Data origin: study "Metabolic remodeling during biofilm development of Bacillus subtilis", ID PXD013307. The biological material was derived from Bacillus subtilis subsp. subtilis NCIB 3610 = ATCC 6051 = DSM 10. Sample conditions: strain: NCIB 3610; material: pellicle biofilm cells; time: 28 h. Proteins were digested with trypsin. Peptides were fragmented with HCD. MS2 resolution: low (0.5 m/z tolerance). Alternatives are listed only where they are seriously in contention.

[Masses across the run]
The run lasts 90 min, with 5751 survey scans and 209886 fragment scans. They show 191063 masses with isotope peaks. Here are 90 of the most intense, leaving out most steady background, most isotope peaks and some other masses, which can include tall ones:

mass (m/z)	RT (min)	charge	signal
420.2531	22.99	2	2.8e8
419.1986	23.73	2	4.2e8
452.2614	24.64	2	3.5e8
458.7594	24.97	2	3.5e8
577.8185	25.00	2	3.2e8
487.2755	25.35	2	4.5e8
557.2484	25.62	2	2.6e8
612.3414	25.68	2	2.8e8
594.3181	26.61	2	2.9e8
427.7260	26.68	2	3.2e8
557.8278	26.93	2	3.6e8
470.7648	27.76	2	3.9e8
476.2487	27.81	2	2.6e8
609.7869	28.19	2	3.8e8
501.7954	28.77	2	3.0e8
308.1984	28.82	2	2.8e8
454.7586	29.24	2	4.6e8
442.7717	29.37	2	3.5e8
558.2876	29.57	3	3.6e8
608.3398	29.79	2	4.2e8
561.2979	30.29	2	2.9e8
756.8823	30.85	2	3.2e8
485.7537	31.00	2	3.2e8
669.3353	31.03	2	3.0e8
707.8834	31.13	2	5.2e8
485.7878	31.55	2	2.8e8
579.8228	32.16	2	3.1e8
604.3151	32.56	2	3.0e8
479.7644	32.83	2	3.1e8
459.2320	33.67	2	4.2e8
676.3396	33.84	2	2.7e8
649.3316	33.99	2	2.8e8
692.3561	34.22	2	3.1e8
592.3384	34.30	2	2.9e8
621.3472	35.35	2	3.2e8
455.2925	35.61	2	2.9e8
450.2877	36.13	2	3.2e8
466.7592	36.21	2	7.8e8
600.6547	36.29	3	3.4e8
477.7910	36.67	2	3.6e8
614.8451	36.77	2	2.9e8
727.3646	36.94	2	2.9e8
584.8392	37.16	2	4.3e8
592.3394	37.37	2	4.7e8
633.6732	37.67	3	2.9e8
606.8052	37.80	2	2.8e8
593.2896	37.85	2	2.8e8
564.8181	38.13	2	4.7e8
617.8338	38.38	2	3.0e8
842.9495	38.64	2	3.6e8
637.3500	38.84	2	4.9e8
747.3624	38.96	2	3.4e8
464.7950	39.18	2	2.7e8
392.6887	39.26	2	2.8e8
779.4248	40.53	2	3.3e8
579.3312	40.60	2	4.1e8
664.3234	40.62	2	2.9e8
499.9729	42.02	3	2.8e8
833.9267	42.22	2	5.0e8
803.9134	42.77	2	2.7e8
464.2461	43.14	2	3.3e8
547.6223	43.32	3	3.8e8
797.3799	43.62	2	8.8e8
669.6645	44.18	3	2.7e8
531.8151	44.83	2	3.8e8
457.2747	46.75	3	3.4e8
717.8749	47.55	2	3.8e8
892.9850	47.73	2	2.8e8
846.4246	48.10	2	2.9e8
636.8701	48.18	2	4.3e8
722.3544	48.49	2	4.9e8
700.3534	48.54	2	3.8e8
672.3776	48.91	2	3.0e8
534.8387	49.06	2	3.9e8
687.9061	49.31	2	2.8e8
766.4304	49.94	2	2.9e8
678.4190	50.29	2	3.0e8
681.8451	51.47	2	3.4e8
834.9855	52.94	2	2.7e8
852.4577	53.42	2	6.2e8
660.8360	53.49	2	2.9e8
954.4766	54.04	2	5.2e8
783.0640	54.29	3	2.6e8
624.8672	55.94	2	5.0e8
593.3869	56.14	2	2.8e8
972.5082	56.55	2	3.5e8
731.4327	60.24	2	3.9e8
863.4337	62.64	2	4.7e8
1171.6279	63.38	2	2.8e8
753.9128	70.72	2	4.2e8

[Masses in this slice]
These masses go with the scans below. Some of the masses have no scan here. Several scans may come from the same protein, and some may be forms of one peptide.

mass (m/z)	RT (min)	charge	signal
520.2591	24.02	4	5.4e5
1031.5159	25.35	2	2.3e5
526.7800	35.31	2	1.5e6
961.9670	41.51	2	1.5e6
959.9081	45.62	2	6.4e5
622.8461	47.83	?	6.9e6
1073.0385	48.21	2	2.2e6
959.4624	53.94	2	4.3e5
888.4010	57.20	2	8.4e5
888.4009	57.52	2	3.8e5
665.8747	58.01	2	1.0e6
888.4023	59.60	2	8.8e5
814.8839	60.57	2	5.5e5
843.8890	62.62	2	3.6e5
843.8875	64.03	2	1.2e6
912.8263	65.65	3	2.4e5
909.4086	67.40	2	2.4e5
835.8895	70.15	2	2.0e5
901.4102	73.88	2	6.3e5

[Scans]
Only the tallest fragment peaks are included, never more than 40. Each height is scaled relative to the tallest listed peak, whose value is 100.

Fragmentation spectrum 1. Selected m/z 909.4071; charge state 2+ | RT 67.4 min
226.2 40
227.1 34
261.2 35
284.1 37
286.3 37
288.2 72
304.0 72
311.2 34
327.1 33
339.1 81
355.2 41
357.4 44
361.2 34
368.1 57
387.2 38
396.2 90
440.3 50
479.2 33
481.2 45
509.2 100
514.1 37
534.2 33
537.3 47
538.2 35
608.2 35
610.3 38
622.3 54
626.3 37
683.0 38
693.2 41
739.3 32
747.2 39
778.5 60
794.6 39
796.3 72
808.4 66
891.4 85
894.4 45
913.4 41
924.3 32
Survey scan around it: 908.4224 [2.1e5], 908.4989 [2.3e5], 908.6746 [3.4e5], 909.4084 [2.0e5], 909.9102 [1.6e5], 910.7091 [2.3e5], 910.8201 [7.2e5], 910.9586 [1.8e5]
Candidate: (ac)-MNM(ox)DFNLFMNDIVR
Probability correct: 60%
Competing matches: (ac)-M(ox)NMDFNLFMNDIVR, probability 25%
Protein: Bacilliredoxin BrxB (brxB, P54534)
Assignments for the leading candidate: 387.2: y3, 747.2: y6, 894.4: y7, 288.2: b2, 924.3: b7

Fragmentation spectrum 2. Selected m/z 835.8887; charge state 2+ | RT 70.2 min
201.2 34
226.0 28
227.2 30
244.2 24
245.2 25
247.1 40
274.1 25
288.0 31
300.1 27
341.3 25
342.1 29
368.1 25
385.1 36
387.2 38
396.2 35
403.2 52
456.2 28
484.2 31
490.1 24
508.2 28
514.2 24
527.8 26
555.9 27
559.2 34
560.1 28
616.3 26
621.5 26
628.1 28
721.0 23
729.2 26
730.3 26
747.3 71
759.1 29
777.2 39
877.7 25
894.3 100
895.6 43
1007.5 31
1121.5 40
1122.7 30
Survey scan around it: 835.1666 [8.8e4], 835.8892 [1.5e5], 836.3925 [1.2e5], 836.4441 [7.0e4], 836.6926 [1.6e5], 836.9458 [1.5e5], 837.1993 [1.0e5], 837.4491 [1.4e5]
Candidate: (ac)-NMDFNLFMNDIVR
Probability correct: 99%
Competing matches: nothing close
Protein: Bacilliredoxin BrxB (brxB, P54534)
Assignments: 274.1: y2, 387.2: y3, 616.3: y5, 747.3: y6, 894.3: y7, 1007.5: y8, 1121.5: y9, 288.0: b2, 403.2: b3, 777.2: b6, 484.2: y4-H2O, 729.2: y6-H2O, 730.3: y6-NH3, 385.1: b3-H2O, 1122.7: y9+i

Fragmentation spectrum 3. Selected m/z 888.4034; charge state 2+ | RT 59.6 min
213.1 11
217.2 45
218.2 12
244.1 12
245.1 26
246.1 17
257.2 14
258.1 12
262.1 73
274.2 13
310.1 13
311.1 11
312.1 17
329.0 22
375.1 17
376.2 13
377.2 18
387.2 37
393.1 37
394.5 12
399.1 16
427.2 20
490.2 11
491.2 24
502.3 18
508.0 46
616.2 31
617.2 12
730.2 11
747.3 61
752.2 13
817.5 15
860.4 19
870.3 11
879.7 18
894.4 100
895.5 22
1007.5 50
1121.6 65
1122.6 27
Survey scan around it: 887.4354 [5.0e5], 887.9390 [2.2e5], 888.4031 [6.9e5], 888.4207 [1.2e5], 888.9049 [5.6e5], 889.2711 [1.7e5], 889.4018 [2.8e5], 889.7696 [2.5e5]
Relative to scan 2, the neutral mass is about 105.03 Da heavier. Recurring here: that scan's y2, y3, y5, y6, y7, y8 and y9. Moved by the same mass: that scan's b2 to 393.1 (b3 here), b3 to 508.0 (b4 here).
Candidate: M(ox)NMDFNLFMNDIVR
Probability correct: 98%
Competing matches: nothing close
Protein: Bacilliredoxin BrxB (brxB, P54534)
Assignments: 274.2: y2, 387.2: y3, 502.3: y4, 616.2: y5, 747.3: y6, 894.4: y7, 1007.5: y8, 1121.6: y9, 262.1: b2, 393.1: b3, 508.0: b4, 257.2: y2-NH3, 244.1: b2-H2O, 245.1: b2-NH3, 375.1: b3-H2O, 490.2: b4-H2O, 491.2: b4-NH3, 752.2: b6-NH3, 879.7: parent-H2O²⁺, 617.2: y5+i, 895.5: y7+i, 1122.6: y9+i

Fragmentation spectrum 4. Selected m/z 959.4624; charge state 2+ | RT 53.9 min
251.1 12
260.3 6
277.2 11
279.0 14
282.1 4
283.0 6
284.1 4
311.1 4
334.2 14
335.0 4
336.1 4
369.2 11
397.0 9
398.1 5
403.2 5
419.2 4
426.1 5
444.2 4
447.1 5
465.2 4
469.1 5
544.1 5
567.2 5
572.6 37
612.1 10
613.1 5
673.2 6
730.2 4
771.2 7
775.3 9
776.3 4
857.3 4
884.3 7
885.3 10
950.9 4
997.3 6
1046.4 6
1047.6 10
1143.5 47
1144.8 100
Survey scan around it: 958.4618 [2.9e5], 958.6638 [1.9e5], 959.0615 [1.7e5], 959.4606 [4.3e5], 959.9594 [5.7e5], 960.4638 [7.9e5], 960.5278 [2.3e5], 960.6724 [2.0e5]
Candidate: DYFEGYPPSSPSFAILK
Probability correct: 90%
Competing matches: nothing close
Protein: Bacilliredoxin BrxB (brxB, P54534)
Assignments: 260.3: y2, 444.2: y4, 1046.4: y10, 1143.5: y11, 572.6: y11²⁺, 279.0: b2, 426.1: b3, 612.1: b5, 251.1: a2, 775.3: y7 or b6, 613.1: b5+i

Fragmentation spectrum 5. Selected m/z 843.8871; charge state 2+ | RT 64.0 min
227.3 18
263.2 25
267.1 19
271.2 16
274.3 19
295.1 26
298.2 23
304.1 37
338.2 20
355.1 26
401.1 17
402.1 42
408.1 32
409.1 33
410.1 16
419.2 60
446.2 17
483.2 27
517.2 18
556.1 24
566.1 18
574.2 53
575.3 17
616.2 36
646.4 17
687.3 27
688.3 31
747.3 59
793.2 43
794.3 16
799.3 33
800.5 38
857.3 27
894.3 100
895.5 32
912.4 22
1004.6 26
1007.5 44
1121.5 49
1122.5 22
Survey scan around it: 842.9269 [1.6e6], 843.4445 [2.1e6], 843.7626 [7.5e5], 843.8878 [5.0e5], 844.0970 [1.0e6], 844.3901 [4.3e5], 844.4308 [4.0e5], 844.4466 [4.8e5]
Relative to scan 2, this peptide measures about 16.00 Da heavier. Recurring here: scan 2's y2, y5, y6, y7, y8 and y9. Moved by the same mass: scan 2's b2 to 304.1, b3 to 419.2, b6 to 793.2.
Candidate: (ac)-NM(ox)DFNLFMNDIVR
Probability correct: 99%
Competing matches: nothing close
Protein: Bacilliredoxin BrxB (brxB, P54534)
Assignments: 274.3: y2, 616.2: y5, 747.3: y6, 894.3: y7, 1007.5: y8, 1121.5: y9, 304.1: b2, 419.2: b3, 566.1: b4, 793.2: b6, 401.1: b3-H2O, 402.1: b3-NH3, 912.4: a7, 794.3: b6+i, 895.5: y7+i, 1122.5: y9+i

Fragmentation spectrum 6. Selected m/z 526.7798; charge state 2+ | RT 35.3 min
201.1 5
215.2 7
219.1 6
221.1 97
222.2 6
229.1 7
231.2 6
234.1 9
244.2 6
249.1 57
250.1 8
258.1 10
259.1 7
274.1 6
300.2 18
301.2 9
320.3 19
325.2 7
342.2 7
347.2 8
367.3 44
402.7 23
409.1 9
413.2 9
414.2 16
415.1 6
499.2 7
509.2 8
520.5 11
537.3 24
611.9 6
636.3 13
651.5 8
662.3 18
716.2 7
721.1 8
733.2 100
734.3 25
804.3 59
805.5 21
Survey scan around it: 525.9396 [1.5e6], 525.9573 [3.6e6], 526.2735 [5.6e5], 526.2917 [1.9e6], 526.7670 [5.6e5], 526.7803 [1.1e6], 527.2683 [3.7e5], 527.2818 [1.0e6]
Candidate: TFAPVQSFR
Probability correct: 99%
Competing matches: nothing close
Protein: Ribonuclease HII (rnhB, O31744)
Assignments: 409.1: y3, 537.3: y4, 636.3: y5, 733.2: y6, 367.3: y6²⁺, 804.3: y7, 402.7: y7²⁺, 249.1: b2, 320.3: b3, 716.2: y6-NH3, 231.2: b2-H2O, 499.2: b5-NH3, 221.1: a2, 734.3: y6+i, 805.5: y7+i

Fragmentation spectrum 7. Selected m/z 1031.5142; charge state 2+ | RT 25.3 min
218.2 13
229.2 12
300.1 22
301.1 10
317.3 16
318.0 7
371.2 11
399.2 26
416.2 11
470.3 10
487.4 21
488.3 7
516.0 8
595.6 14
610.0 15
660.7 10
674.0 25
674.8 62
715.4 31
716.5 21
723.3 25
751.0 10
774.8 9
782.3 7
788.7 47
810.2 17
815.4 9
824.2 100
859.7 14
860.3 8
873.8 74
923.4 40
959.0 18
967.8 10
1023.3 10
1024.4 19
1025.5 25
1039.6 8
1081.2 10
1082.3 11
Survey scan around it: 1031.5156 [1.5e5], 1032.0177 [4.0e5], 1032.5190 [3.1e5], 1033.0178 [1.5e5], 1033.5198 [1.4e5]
Candidate: MVERHEIEGHEPMAVVAK
Probability correct: 99%
Competing matches: nothing close
Protein: Bacilliredoxin BrxB (brxB, P54534)
Assignments: 218.2: y2, 317.3: y3, 416.2: y4, 487.4: y5, 715.4: y7, 516.0: b4, 782.3: b6, 1024.4: b8, 610.0: b10²⁺, 674.8: b11²⁺, 788.7: b13²⁺, 824.2: b14²⁺, 873.8: b15²⁺, 923.4: b16²⁺, 300.1: y3-NH3, 399.2: y4-NH3, 470.3: y5-NH3, 1023.3: parent-NH3²⁺

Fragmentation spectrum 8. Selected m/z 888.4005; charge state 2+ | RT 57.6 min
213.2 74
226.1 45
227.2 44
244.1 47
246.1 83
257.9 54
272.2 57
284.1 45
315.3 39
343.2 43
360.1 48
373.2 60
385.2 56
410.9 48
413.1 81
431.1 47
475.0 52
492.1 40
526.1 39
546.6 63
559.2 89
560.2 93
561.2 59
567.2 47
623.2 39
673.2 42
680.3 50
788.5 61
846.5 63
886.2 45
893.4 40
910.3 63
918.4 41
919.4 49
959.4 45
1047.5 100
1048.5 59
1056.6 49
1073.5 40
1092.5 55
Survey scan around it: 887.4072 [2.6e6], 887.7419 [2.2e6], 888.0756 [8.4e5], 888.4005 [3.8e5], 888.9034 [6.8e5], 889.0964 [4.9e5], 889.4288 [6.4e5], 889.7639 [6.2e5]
Candidate: MNMDFNLFM(ox)NDIVR
Probability correct: 60%
Competing matches: nothing close
Protein: Bacilliredoxin BrxB (brxB, P54534), if the peptide is right
Assignments: 910.3: y7, 246.1: b2, 492.1: b4, 360.1: b3-NH3

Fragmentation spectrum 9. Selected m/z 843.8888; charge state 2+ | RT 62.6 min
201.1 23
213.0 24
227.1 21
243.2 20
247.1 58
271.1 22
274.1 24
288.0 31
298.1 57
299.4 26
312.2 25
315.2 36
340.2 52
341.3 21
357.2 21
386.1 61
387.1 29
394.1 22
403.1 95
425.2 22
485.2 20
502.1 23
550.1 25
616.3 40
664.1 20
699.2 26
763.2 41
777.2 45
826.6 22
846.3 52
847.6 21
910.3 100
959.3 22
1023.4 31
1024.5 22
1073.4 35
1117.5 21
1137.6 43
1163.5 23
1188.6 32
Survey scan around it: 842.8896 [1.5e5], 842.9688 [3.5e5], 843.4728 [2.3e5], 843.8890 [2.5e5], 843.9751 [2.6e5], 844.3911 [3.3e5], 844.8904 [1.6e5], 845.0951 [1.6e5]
Relative to scan 2, this peptide measures about 16.00 Da heavier. Shared peaks include scan 2's b2, b3, b6, y2 and y5. Shifted by that mass: scan 2's y6 to 763.2, y7 to 910.3, y8 to 1023.4, y9 to 1137.6.
Candidate: (ac)-NMDFNLFM(ox)NDIVR
Probability correct: 99%
Competing matches: nothing close
Protein: Bacilliredoxin BrxB (brxB, P54534)
Assignments: 274.1: y2, 502.1: y4, 616.3: y5, 763.2: y6, 910.3: y7, 1023.4: y8, 1137.6: y9, 288.0: b2, 403.1: b3, 550.1: b4, 664.1: b5, 777.2: b6, 485.2: y4-NH3, 271.1: b2-NH3, 386.1: b3-NH3, 1024.5: y8+i

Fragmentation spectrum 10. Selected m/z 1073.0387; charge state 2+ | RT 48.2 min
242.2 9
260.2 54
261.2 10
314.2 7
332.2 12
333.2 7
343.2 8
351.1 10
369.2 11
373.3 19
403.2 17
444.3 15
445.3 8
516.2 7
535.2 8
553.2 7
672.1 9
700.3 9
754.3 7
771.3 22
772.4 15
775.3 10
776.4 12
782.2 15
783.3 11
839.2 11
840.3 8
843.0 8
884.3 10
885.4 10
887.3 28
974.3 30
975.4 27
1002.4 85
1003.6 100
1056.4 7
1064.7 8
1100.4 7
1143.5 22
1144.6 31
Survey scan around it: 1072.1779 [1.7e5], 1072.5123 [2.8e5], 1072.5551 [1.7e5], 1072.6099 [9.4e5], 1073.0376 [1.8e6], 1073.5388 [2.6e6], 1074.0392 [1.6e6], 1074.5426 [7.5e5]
Against scan 4, this peptide measures about 227.15 Da heavier. The peaks in common include that scan's y2, y4 and y11. Shifted by that mass: scan 4's b5 to 839.2 (b7 here).
Candidate: ARDYFEGYPPSSPSFAILK
Probability correct: 90%
Competing matches: nothing close
Protein: Bacilliredoxin BrxB (brxB, P54534)
Assignments: 260.2: y2, 373.3: y3, 444.3: y4, 775.3: y7, 1143.5: y11, 343.2: b3, 782.2: b6, 839.2: b7, 1002.4: b8, 242.2: y2-H2O, 754.3: a6, 974.3: a8, 840.3: b7+i

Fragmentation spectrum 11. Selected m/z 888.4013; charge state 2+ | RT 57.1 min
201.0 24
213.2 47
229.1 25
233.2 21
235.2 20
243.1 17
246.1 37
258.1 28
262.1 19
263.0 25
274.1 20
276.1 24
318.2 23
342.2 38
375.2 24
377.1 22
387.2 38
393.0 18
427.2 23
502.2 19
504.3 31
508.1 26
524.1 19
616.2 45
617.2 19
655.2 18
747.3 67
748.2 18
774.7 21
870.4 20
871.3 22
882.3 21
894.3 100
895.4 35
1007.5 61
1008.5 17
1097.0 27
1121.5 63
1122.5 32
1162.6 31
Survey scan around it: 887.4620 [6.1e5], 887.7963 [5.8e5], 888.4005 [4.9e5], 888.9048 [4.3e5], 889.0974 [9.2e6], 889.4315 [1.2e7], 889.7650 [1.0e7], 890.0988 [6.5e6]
Same precursor as scan 3, but 2 min earlier. A modification may sit on another residue here, which would move the fragments between the two sites. Shared peaks include that scan's y2, y3, y4, y5, y6, y7, y8 and y9.
Candidate: MNM(ox)DFNLFMNDIVR
Probability correct: 95%
Competing matches: nothing close
Protein: Bacilliredoxin BrxB (brxB, P54534)
Assignments: 274.1: y2, 387.2: y3, 502.2: y4, 616.2: y5, 747.3: y6, 894.3: y7, 1007.5: y8, 504.3: y8²⁺, 1121.5: y9, 246.1: b2, 393.0: b3, 508.1: b4, 655.2: b5, 882.3: b7, 229.1: b2-NH3, 617.2: y5+i, 748.2: y6+i, 895.4: y7+i, 1008.5: y8+i, 1122.5: y9+i

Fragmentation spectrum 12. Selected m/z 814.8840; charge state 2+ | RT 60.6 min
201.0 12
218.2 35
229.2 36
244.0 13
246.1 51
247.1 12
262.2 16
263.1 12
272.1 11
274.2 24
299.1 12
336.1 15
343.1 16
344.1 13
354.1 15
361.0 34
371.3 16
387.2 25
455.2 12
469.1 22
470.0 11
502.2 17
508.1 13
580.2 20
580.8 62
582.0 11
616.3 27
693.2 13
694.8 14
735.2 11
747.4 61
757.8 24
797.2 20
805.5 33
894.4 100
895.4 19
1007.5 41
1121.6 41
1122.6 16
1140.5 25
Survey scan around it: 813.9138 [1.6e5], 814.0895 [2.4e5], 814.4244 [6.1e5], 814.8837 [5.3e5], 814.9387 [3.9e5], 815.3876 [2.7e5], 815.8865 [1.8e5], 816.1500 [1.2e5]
Against scan 2, the neutral mass is about 42.01 Da lighter. The peaks in common include scan 2's y2, y3, y5, y6, y7, y8 and y9. Moved by the same mass: that scan's b2 to 246.1, b3 to 361.0, b6 to 735.2.
Candidate: NMDFNLFMNDIVR
Probability correct: 99%
Competing matches: nothing close
Protein: Bacilliredoxin BrxB (brxB, P54534)
Assignments: 274.2: y2, 387.2: y3, 502.2: y4, 616.3: y5, 747.4: y6, 894.4: y7, 1007.5: y8, 1121.6: y9, 757.8: y12²⁺, 246.1: b2, 361.0: b3, 508.1: b4, 735.2: b6, 343.1: b3-H2O, 218.2: a2, 805.5: parent-H2O²⁺, 895.4: y7+i, 1122.6: y9+i

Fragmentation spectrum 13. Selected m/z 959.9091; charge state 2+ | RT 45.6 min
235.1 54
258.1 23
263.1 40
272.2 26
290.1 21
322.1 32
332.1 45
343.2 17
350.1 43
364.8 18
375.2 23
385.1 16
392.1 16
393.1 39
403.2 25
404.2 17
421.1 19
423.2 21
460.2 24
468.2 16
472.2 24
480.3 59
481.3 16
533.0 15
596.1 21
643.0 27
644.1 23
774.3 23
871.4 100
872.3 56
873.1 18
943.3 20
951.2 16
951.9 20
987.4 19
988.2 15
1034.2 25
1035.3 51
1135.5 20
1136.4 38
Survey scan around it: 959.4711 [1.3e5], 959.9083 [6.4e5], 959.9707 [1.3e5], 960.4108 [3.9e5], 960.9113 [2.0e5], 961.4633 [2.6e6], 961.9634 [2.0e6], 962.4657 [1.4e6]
Candidate: MMSAYAETYPMYGFEK
Probability correct: 99%
Competing matches: nothing close
Protein: Ribonuclease HII (rnhB, O31744)
Assignments: 423.2: y3, 480.3: y4, 774.3: y6, 871.4: y7, 1135.5: y9, 263.1: b2, 350.1: b3, 421.1: b4, 258.1: y2-H2O, 332.1: b3-H2O, 403.2: b4-H2O, 235.1: a2, 322.1: a3, 393.1: a4, 481.3: y4+i, 872.3: y7+i

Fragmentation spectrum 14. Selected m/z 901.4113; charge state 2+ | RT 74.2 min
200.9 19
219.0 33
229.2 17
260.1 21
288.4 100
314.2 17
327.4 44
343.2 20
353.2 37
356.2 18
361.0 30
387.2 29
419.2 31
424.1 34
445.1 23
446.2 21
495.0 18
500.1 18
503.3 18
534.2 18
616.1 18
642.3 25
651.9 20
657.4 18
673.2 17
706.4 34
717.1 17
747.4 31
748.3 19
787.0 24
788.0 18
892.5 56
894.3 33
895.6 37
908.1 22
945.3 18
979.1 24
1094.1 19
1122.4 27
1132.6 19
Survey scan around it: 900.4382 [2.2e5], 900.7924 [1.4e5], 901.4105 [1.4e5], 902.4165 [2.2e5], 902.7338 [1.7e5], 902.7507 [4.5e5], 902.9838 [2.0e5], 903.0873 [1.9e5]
Compared with scan 2, this peptide measures about 131.05 Da heavier. Recurring here: scan 2's y3, y5, y6 and y7. Shifted by that mass: scan 2's b2 to 419.2 (b3 here), b3 to 534.2 (b4 here), b6 to 908.1 (b7 here).
Candidate: (ac)-MNMDFNLFMNDIVR
Probability correct: 99%
Competing matches: nothing close
Protein: Bacilliredoxin BrxB (brxB, P54534)
Assignments: 387.2: y3, 616.1: y5, 747.4: y6, 894.3: y7, 288.4: b2, 419.2: b3, 534.2: b4, 908.1: b7, 260.1: a2, 892.5: parent-H2O²⁺, 748.3: y6+i

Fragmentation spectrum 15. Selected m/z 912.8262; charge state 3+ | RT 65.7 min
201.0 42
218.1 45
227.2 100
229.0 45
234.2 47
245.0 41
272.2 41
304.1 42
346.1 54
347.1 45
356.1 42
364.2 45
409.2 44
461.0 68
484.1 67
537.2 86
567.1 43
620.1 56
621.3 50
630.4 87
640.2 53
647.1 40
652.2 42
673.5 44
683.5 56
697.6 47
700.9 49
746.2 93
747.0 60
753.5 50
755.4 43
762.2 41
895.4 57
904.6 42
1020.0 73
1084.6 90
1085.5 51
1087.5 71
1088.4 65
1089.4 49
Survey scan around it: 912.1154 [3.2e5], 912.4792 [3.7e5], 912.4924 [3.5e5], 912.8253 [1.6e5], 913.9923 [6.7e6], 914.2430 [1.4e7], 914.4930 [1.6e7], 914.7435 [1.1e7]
Candidate: GPLAGPVVASAVILPEEC(cam)EILGLTDSK via the M+1 peak
Probability correct: 35%
Competing matches: nothing close
Protein: Ribonuclease HII (rnhB, O31744), if the peptide is right
Assignments: 234.2: y2, 620.1: y6, 746.2: y13²⁺, 567.1: b13²⁺, 1087.5: b22²⁺

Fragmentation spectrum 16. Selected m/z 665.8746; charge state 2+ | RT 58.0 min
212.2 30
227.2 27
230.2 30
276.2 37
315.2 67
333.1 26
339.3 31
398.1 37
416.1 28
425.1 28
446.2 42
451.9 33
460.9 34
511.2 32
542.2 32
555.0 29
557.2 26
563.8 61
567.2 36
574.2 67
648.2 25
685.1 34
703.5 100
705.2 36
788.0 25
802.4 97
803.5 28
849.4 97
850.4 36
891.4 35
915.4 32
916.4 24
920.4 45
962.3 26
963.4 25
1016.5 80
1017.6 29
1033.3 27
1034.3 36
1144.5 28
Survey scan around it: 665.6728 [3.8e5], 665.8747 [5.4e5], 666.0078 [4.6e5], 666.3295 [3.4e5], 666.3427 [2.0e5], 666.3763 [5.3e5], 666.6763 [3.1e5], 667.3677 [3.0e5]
Candidate: SVQTLVEQWLK
Probability correct: 99%
Competing matches: nothing close
Protein: Ribonuclease HII (rnhB, O31744)
Assignments: 446.2: y3, 574.2: y4, 703.5: y5, 802.4: y6, 915.4: y7, 1016.5: y8, 1144.5: y9, 315.2: b3, 416.1: b4, 557.2: y4-NH3, 398.1: b4-H2O, 803.5: y6+i, 916.4: y7+i, 1017.6: y8+i

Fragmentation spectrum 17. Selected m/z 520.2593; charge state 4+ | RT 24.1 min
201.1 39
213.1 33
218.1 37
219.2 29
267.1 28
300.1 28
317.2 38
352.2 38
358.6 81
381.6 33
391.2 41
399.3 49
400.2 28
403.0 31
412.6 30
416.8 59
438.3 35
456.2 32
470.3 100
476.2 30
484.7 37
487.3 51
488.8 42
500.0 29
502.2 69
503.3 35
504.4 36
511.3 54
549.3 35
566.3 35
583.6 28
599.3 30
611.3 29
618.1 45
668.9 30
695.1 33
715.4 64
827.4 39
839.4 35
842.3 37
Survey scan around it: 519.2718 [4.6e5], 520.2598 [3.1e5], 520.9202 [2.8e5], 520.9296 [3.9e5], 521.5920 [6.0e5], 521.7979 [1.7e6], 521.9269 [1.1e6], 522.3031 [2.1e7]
Compared with scan 7, the neutral mass is about 15.99 Da heavier. Recurring here: that scan's y2, y3, y5 and y7. Shifted by that mass, divided by the ion's charge: scan 7's b10²⁺ to 618.1.
Candidate: M(ox)VERHEIEGHEPMAVVAK
Probability correct: 99%
Competing matches: nothing close
Protein: Bacilliredoxin BrxB (brxB, P54534)
Assignments: 218.1: y2, 317.2: y3, 487.3: y5, 715.4: y7, 611.3: y16³⁺, 267.1: b4²⁺, 456.2: b7²⁺, 549.3: b9²⁺, 618.1: b10²⁺, 412.6: b10³⁺

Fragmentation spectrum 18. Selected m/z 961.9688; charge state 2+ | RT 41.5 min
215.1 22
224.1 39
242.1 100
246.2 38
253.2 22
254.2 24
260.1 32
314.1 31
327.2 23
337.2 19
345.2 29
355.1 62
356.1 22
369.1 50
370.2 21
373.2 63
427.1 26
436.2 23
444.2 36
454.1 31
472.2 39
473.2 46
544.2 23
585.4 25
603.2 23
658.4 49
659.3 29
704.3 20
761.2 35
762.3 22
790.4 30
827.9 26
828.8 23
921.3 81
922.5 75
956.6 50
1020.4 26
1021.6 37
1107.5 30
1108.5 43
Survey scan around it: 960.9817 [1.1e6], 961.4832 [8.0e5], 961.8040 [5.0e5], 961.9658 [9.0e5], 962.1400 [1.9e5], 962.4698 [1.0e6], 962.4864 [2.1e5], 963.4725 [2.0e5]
Candidate: GTTLVMVNSVC(cam)GC(cam)AGGIAR
Probability correct: 99%
Competing matches: nothing close
Protein: Bacilliredoxin BrxB (brxB, P54534)
Assignments: 246.2: y2, 473.2: y5, 544.2: y6, 704.3: y7, 761.2: y8, 921.3: y9, 1020.4: y10, 1107.5: y11, 260.1: b3, 373.2: b4, 472.2: b5, 603.2: b6, 242.1: b3-H2O, 355.1: b4-H2O, 454.1: b5-H2O, 345.2: a4, 356.1: b4-H2O+i

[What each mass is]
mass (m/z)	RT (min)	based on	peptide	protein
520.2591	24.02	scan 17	M(ox)VERHEIEGHEPMAVVAK	brxB
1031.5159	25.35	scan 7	MVERHEIEGHEPMAVVAK	brxB
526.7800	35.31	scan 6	TFAPVQSFR	rnhB
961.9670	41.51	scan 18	GTTLVMVNSVC(cam)GC(cam)AGGIAR	brxB
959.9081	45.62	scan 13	MMSAYAETYPMYGFEK	rnhB
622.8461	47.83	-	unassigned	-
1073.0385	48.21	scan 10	ARDYFEGYPPSSPSFAILK	brxB
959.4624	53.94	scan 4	DYFEGYPPSSPSFAILK	brxB
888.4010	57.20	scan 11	MNM(ox)DFNLFMNDIVR	brxB
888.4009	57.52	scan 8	MNMDFNLFM(ox)NDIVR (uncertain)	brxB, if the peptide is right
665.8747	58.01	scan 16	SVQTLVEQWLK	rnhB
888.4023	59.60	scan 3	M(ox)NMDFNLFMNDIVR	brxB
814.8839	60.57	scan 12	NMDFNLFMNDIVR	brxB
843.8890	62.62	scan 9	(ac)-NMDFNLFM(ox)NDIVR	brxB
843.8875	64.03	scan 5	(ac)-NM(ox)DFNLFMNDIVR	brxB
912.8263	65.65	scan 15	GPLAGPVVASAVILPEEC(cam)EILGLTDSK via the M+1 peak (only a guess)	rnhB, if the peptide is right
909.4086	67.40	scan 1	(ac)-MNM(ox)DFNLFMNDIVR (site uncertain)	brxB
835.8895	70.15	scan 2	(ac)-NMDFNLFMNDIVR	brxB
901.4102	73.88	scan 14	(ac)-MNMDFNLFMNDIVR	brxB

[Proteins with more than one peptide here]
- Scans 1, 2, 3, 4, 5, 7, 9, 10, 11, 12, 14, 17 and 18: 6 peptides of Bacilliredoxin BrxB (brxB, P54534). These scans cover residues 1-14, 42-60, 91-109 and 116-133 of its 145 residues. Scan 8 may belong here too.
- Scans 6, 13 and 16: 3 peptides of Ribonuclease HII (rnhB, O31744). These scans cover residues 34-44, 207-222 and 247-255 of its 255 residues. Scan 15 may belong here too.